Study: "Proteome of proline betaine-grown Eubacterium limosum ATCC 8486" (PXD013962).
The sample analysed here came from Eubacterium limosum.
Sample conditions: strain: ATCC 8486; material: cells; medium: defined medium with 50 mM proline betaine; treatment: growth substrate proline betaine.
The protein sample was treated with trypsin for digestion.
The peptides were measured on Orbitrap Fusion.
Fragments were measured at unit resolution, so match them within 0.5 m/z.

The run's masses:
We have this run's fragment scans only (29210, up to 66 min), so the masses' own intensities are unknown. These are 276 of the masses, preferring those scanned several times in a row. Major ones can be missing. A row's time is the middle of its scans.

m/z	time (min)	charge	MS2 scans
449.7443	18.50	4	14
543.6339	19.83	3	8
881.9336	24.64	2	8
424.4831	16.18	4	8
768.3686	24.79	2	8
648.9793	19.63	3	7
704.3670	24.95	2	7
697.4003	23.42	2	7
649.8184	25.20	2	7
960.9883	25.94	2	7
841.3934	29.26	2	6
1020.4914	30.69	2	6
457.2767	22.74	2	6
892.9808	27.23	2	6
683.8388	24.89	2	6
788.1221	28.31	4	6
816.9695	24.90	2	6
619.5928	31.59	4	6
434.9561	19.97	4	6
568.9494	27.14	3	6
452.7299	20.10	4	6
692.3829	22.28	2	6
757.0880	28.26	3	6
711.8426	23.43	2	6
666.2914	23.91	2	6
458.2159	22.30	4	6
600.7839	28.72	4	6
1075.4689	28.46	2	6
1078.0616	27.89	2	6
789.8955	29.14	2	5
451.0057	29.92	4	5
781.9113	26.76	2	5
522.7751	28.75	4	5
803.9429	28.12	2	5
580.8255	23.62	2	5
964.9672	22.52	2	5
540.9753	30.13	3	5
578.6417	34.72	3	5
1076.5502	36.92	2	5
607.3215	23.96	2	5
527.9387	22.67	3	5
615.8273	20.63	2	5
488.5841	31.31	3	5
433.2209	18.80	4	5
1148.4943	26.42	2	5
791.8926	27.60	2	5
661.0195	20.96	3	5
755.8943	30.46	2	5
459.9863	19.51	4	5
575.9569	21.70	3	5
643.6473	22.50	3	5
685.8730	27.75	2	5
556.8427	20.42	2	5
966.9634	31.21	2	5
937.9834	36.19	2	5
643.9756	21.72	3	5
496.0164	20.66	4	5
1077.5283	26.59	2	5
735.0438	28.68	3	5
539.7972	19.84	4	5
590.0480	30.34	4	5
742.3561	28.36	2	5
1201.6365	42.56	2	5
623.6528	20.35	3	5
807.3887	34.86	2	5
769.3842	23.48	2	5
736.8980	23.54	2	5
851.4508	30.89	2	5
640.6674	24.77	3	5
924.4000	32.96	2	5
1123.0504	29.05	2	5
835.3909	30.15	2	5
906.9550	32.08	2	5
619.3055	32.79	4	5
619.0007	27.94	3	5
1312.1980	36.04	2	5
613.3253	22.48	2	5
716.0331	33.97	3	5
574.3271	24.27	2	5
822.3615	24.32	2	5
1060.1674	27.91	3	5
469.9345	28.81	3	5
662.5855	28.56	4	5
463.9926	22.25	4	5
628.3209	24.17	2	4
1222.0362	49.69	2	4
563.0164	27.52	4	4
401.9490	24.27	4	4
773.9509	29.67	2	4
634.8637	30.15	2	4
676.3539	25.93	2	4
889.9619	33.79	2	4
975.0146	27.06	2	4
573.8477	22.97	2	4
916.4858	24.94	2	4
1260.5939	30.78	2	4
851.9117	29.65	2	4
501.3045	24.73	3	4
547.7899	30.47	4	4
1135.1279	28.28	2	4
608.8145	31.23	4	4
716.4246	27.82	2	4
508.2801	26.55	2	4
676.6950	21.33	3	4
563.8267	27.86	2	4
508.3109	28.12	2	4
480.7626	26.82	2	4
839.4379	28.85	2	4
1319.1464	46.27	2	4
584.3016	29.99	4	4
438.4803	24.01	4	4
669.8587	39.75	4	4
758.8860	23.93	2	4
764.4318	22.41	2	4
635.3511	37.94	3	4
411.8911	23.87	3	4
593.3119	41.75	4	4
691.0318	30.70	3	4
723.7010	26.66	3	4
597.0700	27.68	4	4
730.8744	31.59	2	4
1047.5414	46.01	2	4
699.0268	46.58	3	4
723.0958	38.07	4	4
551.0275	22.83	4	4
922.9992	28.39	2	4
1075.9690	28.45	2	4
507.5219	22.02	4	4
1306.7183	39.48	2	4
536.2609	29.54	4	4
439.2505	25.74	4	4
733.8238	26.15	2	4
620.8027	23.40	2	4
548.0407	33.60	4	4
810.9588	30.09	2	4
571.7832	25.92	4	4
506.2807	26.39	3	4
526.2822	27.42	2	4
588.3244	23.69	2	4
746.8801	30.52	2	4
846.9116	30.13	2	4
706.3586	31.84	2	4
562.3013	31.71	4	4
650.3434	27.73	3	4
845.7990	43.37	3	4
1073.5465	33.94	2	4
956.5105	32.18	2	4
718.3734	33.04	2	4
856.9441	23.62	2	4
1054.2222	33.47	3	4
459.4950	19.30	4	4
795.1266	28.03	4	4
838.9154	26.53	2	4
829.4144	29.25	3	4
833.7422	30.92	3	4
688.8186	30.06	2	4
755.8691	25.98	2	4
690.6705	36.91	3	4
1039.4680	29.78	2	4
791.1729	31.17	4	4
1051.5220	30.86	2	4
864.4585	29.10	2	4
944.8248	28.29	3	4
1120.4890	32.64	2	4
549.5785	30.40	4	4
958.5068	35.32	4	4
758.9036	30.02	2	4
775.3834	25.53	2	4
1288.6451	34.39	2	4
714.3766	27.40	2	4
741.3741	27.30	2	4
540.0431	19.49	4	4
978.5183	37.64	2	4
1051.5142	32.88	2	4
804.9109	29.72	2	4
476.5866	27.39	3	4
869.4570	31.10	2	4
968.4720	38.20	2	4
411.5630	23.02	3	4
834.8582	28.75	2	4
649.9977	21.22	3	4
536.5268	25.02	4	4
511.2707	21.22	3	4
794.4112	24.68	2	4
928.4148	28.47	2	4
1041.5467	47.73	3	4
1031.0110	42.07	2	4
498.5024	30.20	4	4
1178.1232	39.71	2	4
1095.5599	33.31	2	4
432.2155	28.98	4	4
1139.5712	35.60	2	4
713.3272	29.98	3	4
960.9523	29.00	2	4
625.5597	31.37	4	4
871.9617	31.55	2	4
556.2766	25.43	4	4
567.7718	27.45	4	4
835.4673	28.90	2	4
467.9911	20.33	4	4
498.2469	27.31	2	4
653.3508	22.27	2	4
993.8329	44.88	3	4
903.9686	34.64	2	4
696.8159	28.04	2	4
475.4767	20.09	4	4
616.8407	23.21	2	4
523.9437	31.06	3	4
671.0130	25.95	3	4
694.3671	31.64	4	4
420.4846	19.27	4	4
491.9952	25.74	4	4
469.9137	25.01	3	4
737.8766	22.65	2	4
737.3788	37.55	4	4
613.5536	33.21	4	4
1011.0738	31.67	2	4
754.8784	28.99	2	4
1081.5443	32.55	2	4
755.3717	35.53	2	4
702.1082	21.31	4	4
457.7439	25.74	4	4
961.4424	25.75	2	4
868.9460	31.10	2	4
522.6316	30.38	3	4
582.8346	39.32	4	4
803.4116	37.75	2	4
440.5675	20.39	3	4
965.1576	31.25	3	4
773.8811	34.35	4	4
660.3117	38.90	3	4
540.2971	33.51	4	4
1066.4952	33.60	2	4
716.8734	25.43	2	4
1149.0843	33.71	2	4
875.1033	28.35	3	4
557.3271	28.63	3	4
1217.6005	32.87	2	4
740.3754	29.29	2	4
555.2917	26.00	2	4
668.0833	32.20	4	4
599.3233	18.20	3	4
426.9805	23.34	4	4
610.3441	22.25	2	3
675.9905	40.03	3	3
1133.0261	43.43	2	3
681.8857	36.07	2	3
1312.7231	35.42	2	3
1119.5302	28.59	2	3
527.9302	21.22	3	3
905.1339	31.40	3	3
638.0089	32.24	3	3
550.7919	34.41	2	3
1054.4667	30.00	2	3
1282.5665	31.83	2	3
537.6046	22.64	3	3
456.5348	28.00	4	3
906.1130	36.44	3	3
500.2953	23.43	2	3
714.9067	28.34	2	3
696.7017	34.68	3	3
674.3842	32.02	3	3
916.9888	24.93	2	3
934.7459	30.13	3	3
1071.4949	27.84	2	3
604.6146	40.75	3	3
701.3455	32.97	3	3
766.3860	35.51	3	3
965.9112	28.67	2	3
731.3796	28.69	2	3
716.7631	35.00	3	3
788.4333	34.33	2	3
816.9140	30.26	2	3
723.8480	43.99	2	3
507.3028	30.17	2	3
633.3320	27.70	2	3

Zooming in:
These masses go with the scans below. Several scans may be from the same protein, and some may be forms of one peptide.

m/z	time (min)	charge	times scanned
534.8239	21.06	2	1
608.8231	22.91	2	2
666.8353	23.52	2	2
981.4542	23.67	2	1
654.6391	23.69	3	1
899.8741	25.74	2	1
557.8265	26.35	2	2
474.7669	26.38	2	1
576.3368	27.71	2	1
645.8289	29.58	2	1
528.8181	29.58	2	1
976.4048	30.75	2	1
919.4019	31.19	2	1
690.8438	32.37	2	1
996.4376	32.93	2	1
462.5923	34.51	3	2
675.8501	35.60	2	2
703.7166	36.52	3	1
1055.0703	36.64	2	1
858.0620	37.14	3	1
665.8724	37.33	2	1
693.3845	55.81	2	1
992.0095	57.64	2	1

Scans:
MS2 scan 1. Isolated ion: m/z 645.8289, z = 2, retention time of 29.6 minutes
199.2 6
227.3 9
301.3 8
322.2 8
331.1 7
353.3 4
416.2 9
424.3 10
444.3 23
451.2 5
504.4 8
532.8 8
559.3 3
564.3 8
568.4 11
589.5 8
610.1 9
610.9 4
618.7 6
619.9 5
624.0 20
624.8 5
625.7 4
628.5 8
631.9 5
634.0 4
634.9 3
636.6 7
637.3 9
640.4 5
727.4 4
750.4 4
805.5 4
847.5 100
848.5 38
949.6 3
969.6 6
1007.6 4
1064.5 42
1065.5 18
What it could be:
1. LLGC[+57.0215]PGELEFR (high, 99%)
Assignments:
  322.2 y2+
  451.2 y3+
  564.3 y4+
  750.4 y6+
  847.5 y7+
  424.3 y7++
  1007.6 y8+
  504.4 y8++
  1064.5 y9+
  532.8 y9++
  589.5 y10++
  227.3 b2+
  444.3 b4+
  727.4 b7+
  969.6 b9+
  199.2 a2+
  416.2 a4+
  848.5 y7+ iso1
  1065.5 y9+ iso1

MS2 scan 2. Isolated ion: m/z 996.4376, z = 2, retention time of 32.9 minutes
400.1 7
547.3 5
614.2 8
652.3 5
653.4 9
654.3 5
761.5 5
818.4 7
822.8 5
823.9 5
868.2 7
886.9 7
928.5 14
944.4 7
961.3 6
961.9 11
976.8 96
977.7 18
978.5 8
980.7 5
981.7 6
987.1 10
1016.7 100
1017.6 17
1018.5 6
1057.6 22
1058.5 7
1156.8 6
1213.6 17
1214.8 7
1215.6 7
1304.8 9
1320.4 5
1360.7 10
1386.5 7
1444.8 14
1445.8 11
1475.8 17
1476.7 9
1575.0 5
What it could be:
1. EQC[+57.0215]VDFGVEFQTEEFK (high, 99%)
Assignments:
  653.4 y5+
  928.5 y7+
  1057.6 y8+
  1156.8 y9+
  1213.6 y10+
  1360.7 y11+
  1475.8 y12+
  868.2 y14++
  400.1 b3-H2O+
  614.2 b5-H2O+
  761.5 b6-H2O+
  818.4 b7-H2O+
  654.3 y5+ iso1
  1058.5 y8+ iso1
  1214.8 y10+ iso1
  1476.7 y12+ iso1

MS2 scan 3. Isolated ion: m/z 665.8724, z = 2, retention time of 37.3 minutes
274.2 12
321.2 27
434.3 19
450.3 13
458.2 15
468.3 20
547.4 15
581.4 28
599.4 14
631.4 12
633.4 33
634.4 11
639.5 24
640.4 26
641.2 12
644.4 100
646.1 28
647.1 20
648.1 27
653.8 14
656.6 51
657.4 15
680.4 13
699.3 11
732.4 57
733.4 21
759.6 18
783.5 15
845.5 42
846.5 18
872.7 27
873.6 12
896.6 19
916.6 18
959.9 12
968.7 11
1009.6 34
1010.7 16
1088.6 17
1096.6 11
What it could be:
1. EIATAIVDMIVR (high, 99%)
Assignments:
  274.2 y2+
  633.4 y5+
  732.4 y6+
  845.5 y7+
  916.6 y8+
  1088.6 y10+
  599.4 b6+
  468.3 b5-H2O+
  581.4 b6-H2O+
  680.4 b7-H2O+
  458.2 a5+
  656.6 precursor-H2O++
  634.4 y5+ iso1
  733.4 y6+ iso1
  846.5 y7+ iso1

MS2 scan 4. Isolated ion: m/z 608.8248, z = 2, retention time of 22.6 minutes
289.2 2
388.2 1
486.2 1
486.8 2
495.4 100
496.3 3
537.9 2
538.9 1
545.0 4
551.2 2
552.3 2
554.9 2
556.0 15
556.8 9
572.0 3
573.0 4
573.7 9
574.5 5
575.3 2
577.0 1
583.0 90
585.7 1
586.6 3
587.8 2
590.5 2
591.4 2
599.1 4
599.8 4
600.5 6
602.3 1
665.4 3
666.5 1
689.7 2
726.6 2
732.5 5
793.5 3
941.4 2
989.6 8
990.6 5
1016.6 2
What it could be:
1. AGVPVQNYVNR (high, 99%)
Assignments:
  665.4 y5+
  793.5 y6+
  989.6 y8+
  495.4 y8++
  545.0 y9++
  573.7 y10++
  552.3 b6+
  599.8 precursor-H2O++
  990.6 y8+ iso1

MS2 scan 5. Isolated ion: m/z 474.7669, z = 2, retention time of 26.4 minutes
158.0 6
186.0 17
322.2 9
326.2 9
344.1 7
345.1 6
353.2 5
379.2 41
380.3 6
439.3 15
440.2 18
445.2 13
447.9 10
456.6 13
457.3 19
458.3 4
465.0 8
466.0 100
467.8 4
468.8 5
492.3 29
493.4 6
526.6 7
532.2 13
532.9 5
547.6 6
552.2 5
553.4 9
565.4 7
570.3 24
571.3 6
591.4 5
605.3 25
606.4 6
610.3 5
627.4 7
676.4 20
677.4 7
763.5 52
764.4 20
What it could be:
1. NASALIGFR (high, 99%)
Assignments:
  322.2 y2+
  379.2 y3+
  492.3 y4+
  605.3 y5+
  676.4 y6+
  763.5 y7+
  186.0 b2+
  344.1 b4+
  457.3 b5+
  570.3 b6+
  627.4 b7+
  326.2 b4-H2O+
  439.3 b5-H2O+
  440.2 b5-NH3+
  552.2 b6-H2O+
  553.4 b6-NH3+
  610.3 b7-NH3+
  466.0 precursor-H2O++
  380.3 y3+ iso1
  458.3 b5+ iso1
  493.4 y4+ iso1
  571.3 b6+ iso1
  606.4 y5+ iso1
  677.4 y6+ iso1
  764.4 y7+ iso1

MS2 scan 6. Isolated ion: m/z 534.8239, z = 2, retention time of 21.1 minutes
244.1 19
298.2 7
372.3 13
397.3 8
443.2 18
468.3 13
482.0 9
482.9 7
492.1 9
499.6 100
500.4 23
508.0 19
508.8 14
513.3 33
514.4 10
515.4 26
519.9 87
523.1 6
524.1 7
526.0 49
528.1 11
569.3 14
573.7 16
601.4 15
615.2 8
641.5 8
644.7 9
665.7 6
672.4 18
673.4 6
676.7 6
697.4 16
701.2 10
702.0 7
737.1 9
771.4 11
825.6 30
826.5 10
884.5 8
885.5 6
What it could be:
1. AIIVATGAQPK (high, 99%)
Assignments:
  244.1 y2+
  372.3 y3+
  443.2 y4+
  601.4 y6+
  672.4 y7+
  771.4 y8+
  884.5 y9+
  499.6 y10++
  298.2 b3+
  397.3 b4+
  468.3 b5+
  569.3 b6+
  697.4 b8+
  825.6 b9+
  526.0 precursor-H2O++
  673.4 y7+ iso1
  826.5 b9+ iso1

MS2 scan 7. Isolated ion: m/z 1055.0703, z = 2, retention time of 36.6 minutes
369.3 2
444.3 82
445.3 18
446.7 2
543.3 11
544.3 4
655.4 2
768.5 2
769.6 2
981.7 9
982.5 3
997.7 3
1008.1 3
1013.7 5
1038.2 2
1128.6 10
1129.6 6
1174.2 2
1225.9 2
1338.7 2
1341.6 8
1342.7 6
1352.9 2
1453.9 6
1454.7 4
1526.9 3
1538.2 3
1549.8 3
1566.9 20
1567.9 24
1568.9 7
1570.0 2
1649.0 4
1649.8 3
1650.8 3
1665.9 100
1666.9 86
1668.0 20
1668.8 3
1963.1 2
What it could be:
1. EIIVEAINVDEDLIVPEAK (high, 99%)
Assignments:
  444.3 y4+
  543.3 y5+
  1013.7 y9+
  1128.6 y10+
  1341.6 y12+
  655.4 b6+
  768.5 b7+
  981.7 b9+
  1225.9 b11+
  1453.9 b13+
  1566.9 b14+
  1665.9 b15+
  1549.8 b14-NH3+
  1649.0 b15-NH3+
  445.3 y4+ iso1
  544.3 y5+ iso1
  982.5 b9+ iso1
  1129.6 y10+ iso1
  1342.7 y12+ iso1
  1567.9 b14+ iso1
  1666.9 b15+ iso1

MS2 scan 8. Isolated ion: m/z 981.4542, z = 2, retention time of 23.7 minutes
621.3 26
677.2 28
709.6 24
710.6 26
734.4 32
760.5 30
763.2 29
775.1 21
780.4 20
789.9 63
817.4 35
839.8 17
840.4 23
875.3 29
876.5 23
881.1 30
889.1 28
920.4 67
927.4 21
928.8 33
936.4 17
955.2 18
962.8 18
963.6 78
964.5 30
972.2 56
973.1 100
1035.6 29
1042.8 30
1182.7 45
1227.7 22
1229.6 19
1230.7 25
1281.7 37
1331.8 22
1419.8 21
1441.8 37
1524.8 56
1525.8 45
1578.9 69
What it could be:
1. NVAVHC[+57.0215]VFDNEEVGSGTK (high, 99%)
Assignments:
  920.4 y9+
  1035.6 y10+
  1182.7 y11+
  1281.7 y12+
  1441.8 y13+
  1578.9 y14+
  789.9 y14++
  839.8 y15++
  875.3 y16++
  780.4 b7+
  927.4 b8+
  1042.8 b9+
  972.2 precursor-H2O++

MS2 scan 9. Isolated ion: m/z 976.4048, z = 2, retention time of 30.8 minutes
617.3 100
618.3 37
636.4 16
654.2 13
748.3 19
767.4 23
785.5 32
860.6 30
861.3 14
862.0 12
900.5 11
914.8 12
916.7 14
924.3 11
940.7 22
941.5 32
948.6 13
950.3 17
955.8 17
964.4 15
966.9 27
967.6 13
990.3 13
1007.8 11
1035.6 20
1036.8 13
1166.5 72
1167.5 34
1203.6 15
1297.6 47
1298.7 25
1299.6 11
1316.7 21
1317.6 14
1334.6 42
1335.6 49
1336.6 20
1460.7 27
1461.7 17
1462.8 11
What it could be: unassigned

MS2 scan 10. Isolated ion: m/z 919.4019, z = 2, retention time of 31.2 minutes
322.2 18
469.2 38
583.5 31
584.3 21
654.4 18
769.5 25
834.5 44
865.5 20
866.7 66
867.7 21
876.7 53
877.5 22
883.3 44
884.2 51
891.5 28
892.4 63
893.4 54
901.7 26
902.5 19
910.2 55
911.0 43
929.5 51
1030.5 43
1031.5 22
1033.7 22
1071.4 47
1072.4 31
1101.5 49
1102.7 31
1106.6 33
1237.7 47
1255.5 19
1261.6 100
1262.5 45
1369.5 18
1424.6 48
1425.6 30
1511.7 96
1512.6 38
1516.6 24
What it could be:
1. GLGVSYC[+57.0215]ATC[+57.0215]DANFFR (high, 99%)
Assignments:
  322.2 y2+
  469.2 y3+
  583.5 y4+
  654.4 y5+
  769.5 y6+
  929.5 y7+
  1030.5 y8+
  1101.5 y9+
  1261.6 y10+
  1424.6 y11+
  1511.7 y12+
  834.5 y14++
  1255.5 b12+
  1369.5 b13+
  1516.6 b14+
  891.5 b9-H2O+
  910.2 precursor-H2O++
  1031.5 y8+ iso1
  1102.7 y9+ iso1
  1262.5 y10+ iso1
  1425.6 y11+ iso1
  1512.6 y12+ iso1

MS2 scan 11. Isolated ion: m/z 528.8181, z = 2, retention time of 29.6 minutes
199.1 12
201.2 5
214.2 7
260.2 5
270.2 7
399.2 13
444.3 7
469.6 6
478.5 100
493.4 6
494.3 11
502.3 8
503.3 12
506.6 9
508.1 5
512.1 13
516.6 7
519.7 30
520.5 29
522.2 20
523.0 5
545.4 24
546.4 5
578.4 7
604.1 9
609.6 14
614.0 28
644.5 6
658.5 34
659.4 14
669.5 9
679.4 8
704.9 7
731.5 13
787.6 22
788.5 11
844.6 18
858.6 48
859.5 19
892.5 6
What it could be:
1. TPAEITALLK (high, 99%)
Assignments:
  260.2 y2+
  444.3 y4+
  545.4 y5+
  658.5 y6+
  787.6 y7+
  858.6 y8+
  478.5 y9++
  199.1 b2+
  270.2 b3+
  399.2 b4+
  494.3 b5-H2O+
  892.5 b9-H2O+
  519.7 precursor-H2O++
  546.4 y5+ iso1
  659.4 y6+ iso1
  788.5 y7+ iso1
  859.5 y8+ iso1

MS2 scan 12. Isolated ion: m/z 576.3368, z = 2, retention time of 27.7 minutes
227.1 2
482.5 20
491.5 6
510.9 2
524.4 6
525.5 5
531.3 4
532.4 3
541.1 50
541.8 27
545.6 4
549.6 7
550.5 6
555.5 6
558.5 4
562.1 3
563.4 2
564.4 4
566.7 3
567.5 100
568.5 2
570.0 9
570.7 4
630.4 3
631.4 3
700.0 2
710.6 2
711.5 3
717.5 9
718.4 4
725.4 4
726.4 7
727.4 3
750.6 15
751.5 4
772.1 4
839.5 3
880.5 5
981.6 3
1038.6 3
What it could be:
1. IGTYSVSILAK (high, 99%)
Assignments:
  531.3 y5+
  630.4 y6+
  717.5 y7+
  880.5 y8+
  981.6 y9+
  491.5 y9++
  1038.6 y10+
  482.5 y9-H2O++
  567.5 precursor-H2O++
  718.4 y7+ iso1

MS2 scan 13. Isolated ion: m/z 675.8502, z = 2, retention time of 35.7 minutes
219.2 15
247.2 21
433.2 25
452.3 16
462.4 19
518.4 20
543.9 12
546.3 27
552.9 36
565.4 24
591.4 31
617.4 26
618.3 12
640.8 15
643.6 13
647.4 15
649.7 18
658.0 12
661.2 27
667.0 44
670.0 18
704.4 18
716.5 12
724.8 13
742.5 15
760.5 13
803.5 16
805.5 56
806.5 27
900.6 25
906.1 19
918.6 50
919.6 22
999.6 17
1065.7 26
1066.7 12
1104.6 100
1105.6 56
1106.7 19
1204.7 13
What it could be:
1. FVWDSVVEEIK (high, 99%)
Assignments:
  518.4 y4+
  617.4 y5+
  716.5 y6+
  803.5 y7+
  918.6 y8+
  1104.6 y9+
  552.9 y9++
  247.2 b2+
  433.2 b3+
  1204.7 b10+
  900.6 y8-H2O+
  219.2 a2+
  667.0 precursor-H2O++
  618.3 y5+ iso1
  919.6 y8+ iso1
  1105.6 y9+ iso1

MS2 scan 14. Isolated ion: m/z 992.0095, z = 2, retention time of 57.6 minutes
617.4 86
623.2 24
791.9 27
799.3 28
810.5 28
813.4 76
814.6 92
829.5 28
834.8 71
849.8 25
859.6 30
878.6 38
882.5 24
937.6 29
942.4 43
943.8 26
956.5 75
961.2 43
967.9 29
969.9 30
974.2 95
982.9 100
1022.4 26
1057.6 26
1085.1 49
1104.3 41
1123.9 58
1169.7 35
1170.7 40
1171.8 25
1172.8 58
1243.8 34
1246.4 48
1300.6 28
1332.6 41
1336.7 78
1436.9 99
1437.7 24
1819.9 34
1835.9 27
What it could be: unassigned

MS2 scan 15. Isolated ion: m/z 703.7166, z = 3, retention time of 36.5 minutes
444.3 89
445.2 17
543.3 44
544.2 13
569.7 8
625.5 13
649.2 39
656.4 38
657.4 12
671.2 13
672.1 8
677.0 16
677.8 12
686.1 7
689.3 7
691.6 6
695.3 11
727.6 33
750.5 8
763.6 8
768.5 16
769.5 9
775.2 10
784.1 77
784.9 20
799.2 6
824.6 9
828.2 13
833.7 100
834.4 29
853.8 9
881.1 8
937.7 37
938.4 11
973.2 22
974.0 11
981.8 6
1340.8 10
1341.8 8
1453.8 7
The same neutral mass as scan 7, at another charge and at about the same time. Recurring here: that scan's b7+, b13+, y4+ and y5+.
What it could be:
1. EIIVEAINVDEDLIVPEAK (high, 99%)
Assignments:
  444.3 y4+
  543.3 y5+
  656.4 y6+
  769.5 y7+
  763.6 y14++
  828.2 y15++
  768.5 b7+
  1340.8 b12+
  1453.8 b13+
  727.6 b13++
  784.1 b14++
  833.7 b15++
  750.5 b7-H2O+
  775.2 b14-H2O++
  824.6 b15-H2O++
  937.7 b17-H2O++
  973.2 b18-H2O++
  671.2 b12++ or y12++
  445.2 y4+ iso1
  544.2 y5+ iso1
  657.4 y6+ iso1

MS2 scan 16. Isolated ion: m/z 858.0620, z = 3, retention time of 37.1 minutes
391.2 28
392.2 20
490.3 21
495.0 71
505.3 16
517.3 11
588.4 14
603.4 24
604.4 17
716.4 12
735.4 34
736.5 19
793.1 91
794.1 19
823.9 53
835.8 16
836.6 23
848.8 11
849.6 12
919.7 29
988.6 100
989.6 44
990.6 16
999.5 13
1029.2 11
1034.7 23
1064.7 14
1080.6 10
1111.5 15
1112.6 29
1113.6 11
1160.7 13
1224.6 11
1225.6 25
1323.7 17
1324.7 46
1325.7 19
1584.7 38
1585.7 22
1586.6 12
What it could be:
1. DYLITDEDMC[+57.0215]TNIPGVFAAGDVR (fairly high, 90%)
Assignments:
  517.3 y5+
  588.4 y6+
  735.4 y7+
  988.6 y10+
  495.0 y10++
  1034.7 y19++
  505.3 b4+
  1584.7 b13+
  793.1 b13++
  919.7 b16++
  989.6 y10+ iso1
  1585.7 b13+ iso1

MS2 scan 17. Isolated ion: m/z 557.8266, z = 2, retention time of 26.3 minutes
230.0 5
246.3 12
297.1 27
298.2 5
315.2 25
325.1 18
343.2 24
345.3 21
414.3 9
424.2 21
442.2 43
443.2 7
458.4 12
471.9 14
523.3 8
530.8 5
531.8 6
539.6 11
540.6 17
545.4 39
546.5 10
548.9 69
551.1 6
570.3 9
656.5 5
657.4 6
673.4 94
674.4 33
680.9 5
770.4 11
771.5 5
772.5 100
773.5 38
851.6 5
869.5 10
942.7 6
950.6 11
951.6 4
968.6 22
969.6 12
What it could be:
1. GDGLVQSIVVK (high, 99%)
Assignments:
  246.3 y2+
  345.3 y3+
  458.4 y4+
  545.4 y5+
  673.4 y6+
  772.5 y7+
  942.7 y9+
  471.9 y9++
  230.0 b3+
  343.2 b4+
  442.2 b5+
  570.3 b6+
  657.4 b7+
  770.4 b8+
  869.5 b9+
  968.6 b10+
  656.5 y6-NH3+
  325.1 b4-H2O+
  424.2 b5-H2O+
  851.6 b9-H2O+
  950.6 b10-H2O+
  315.2 a4+
  414.3 a5+
  548.9 precursor-H2O++
  546.5 y5+ iso1
  674.4 y6+ iso1
  771.5 b8+ iso1
  773.5 y7+ iso1
  969.6 b10+ iso1

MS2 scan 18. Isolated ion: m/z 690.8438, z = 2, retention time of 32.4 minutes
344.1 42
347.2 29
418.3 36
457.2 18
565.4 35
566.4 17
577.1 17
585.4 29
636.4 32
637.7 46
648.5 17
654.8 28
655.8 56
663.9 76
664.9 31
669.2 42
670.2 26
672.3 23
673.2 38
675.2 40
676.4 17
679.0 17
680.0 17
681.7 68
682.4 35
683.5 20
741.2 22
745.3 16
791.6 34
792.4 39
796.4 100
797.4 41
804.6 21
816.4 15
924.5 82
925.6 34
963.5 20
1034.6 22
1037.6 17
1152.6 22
What it could be:
1. LDDLQC[+57.0215]AFASLK (high, 99%)
Assignments:
  347.2 y3+
  418.3 y4+
  565.4 y5+
  636.4 y6+
  796.4 y7+
  924.5 y8+
  1037.6 y9+
  1152.6 y10+
  577.1 y10++
  344.1 b3+
  457.2 b4+
  585.4 b5+
  745.3 b6+
  816.4 b7+
  963.5 b8+
  1034.6 b9+
  681.7 precursor-H2O++
  566.4 y5+ iso1
  797.4 y7+ iso1
  925.6 y8+ iso1

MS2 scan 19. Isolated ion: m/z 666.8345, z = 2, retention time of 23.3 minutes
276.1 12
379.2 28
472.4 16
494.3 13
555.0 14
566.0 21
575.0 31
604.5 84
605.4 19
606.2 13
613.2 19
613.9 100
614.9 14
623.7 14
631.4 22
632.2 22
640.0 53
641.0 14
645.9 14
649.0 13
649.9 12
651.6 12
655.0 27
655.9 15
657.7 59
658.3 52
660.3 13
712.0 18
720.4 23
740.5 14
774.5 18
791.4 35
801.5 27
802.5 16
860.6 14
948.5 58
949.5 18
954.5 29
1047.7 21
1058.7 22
What it could be:
1. SPTVFHAVDTMK (high, 99%)
Assignments:
  379.2 y3+
  494.3 y4+
  801.5 y7+
  948.5 y8+
  575.0 y10++
  954.5 b9+
  657.7 precursor-H2O++
  802.5 y7+ iso1
  949.5 y8+ iso1

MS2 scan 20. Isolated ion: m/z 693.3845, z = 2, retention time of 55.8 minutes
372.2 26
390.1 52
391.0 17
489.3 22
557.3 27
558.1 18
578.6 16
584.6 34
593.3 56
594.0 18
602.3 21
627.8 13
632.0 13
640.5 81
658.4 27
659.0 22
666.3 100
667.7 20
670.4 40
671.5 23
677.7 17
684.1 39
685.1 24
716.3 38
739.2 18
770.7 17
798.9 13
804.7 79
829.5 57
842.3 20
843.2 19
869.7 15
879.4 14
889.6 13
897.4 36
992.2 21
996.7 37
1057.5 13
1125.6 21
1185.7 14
What it could be:
1. TVQDILNIVENK (high, 99%)
Assignments:
  390.1 y3+
  489.3 y4+
  602.3 y5+
  716.3 y6+
  829.5 y7+
  1057.5 y9+
  1185.7 y10+
  593.3 y10++
  557.3 b5+
  670.4 b6+
  897.4 b8+
  996.7 b9+
  1125.6 b10+
  372.2 y3-H2O+
  879.4 b8-H2O+
  684.1 precursor-H2O++
  391.0 y3+ iso1
  671.5 b6+ iso1

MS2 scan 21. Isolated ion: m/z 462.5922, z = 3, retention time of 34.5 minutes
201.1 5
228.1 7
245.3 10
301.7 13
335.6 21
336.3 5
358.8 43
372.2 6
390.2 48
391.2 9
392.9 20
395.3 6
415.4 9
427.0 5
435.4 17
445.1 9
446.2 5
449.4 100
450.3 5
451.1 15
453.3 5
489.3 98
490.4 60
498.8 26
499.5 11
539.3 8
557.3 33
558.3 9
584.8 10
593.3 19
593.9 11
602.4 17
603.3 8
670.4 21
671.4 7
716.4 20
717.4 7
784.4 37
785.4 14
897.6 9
Same neutral mass as scan 20, at another charge, but 21 min earlier. Recurring here: scan 20's b5+, b6+, b8+, y3+, y4+, y5+, y6+ and y10++.
What it could be:
1. TVQDILNIVENK (high, 99%)
Assignments:
  390.2 y3+
  489.3 y4+
  245.3 y4++
  602.4 y5+
  301.7 y5++
  716.4 y6+
  358.8 y6++
  415.4 y7++
  593.3 y10++
  201.1 b2+
  557.3 b5+
  670.4 b6+
  335.6 b6++
  784.4 b7+
  392.9 b7++
  897.6 b8+
  449.4 b8++
  498.8 b9++
  372.2 y3-H2O+
  539.3 b5-H2O+
  391.2 y3+ iso1
  558.3 b5+ iso1
  603.3 y5+ iso1
  671.4 b6+ iso1
  717.4 y6+ iso1
  785.4 b7+ iso1

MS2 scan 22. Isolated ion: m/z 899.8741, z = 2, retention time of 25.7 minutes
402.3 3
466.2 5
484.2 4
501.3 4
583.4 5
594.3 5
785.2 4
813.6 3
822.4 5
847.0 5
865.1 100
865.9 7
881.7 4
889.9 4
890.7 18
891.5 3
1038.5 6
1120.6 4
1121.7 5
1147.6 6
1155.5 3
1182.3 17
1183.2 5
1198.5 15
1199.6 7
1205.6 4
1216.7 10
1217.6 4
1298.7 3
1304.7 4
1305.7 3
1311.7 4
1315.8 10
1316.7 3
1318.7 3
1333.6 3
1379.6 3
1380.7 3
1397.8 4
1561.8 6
What it could be:
1. TEADAIC[+57.0215]SEDIQMC[+57.0215]R (high, 99%)
Assignments:
  466.2 y3+
  594.3 y4+
  822.4 y6+
  1038.5 y8+
  1198.5 y9+
  1311.7 y10+
  1205.6 b11+
  1333.6 b12+
  583.4 b6-H2O+
  1315.8 b12-H2O+
  890.7 precursor-H2O++
  1199.6 y9+ iso1

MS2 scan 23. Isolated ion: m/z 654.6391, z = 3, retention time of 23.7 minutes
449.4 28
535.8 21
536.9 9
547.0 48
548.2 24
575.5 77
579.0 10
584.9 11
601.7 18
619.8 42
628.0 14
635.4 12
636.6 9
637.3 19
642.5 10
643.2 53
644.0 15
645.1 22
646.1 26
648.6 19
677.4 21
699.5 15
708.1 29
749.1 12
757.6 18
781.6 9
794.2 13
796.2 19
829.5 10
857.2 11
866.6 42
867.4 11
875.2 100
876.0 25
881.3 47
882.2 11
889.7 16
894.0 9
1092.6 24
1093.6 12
What it could be:
1. NVAVHC[+57.0215]VFDNEEVGSGTK (fairly high, 90%)
Assignments:
  449.4 y5+
  677.4 y7+
  875.2 y16++
  579.0 b10++
  643.2 b11++
  708.1 b12++
  757.6 b13++
  829.5 b15++

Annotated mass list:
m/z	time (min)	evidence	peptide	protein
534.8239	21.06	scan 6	AIIVATGAQPK	Thioredoxin reductase (A0A6N3BGQ9)
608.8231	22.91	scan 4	AGVPVQNYVNR	M18 family aminopeptidase (A0ABT5UL42)
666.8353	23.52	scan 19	SPTVFHAVDTMK	M18 family aminopeptidase (A0ABT5UL42)
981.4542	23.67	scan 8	NVAVHC[+57.0215]VFDNEEVGSGTK	M18 family aminopeptidase (A0ABT5UL42)
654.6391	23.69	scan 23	NVAVHC[+57.0215]VFDNEEVGSGTK	M18 family aminopeptidase (A0ABT5UL42)
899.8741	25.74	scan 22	TEADAIC[+57.0215]SEDIQMC[+57.0215]R	mtnA
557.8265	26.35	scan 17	GDGLVQSIVVK	Thioredoxin reductase (A0A6N3BGQ9)
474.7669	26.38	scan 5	NASALIGFR	M18 family aminopeptidase (A0ABT5UL42)
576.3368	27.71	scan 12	IGTYSVSILAK	mtnA
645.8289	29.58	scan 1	LLGC[+57.0215]PGELEFR	Thioredoxin reductase (A0A6N3BGQ9)
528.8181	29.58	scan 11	TPAEITALLK	mtnA
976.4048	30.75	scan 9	unlabelled	-
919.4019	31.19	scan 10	GLGVSYC[+57.0215]ATC[+57.0215]DANFFR	Thioredoxin reductase (A0A6N3BGQ9)
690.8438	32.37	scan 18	LDDLQC[+57.0215]AFASLK	M18 family aminopeptidase (A0ABT5UL42)
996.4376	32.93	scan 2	EQC[+57.0215]VDFGVEFQTEEFK	Thioredoxin reductase (A0A6N3BGQ9)
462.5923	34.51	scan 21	TVQDILNIVENK	Acyl carrier protein (A0A0U3FHD9)
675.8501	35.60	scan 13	FVWDSVVEEIK	Thioredoxin reductase (A0A6N3BGQ9)
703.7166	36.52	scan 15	EIIVEAINVDEDLIVPEAK	Acyl carrier protein (A0A0U3FHD9)
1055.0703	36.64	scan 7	EIIVEAINVDEDLIVPEAK	Acyl carrier protein (A0A0U3FHD9)
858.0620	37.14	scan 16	DYLITDEDMC[+57.0215]TNIPGVFAAGDVR	Thioredoxin reductase (A0A6N3BGQ9)
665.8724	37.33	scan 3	EIATAIVDMIVR	mtnA
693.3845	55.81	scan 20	TVQDILNIVENK	Acyl carrier protein (A0A0U3FHD9)
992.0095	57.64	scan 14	unlabelled	-

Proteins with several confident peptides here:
- Scans 1, 2, 6, 10, 13, 16 and 17: 7 peptides of Thioredoxin reductase (trxB_3, A0A6N3BGQ9). These scans cover residues 67-82, 104-141, 195-216 and 254-276 of its 310 residues.
- Scans 3, 11, 12 and 22: 4 peptides of Methylthioribose-1-phosphate isomerase (mtnA, A0AAC9QV18). These scans cover residues 33-44, 111-135 and 247-257 of its 344 residues.
- Scans 4, 5, 8, 18, 19 and 23: 5 peptides of M18 family aminopeptidase (PTZ04_05035, A0ABT5UL42). These scans cover residues 16-27, 57-65, 228-239, 249-266 and 357-367 of its 436 residues.
- Scans 7, 15, 20 and 21: 2 peptides of Acyl carrier protein (B2M23_15185, A0A0U3FHD9). These scans cover residues 7-25 and 62-73 of its 73 residues.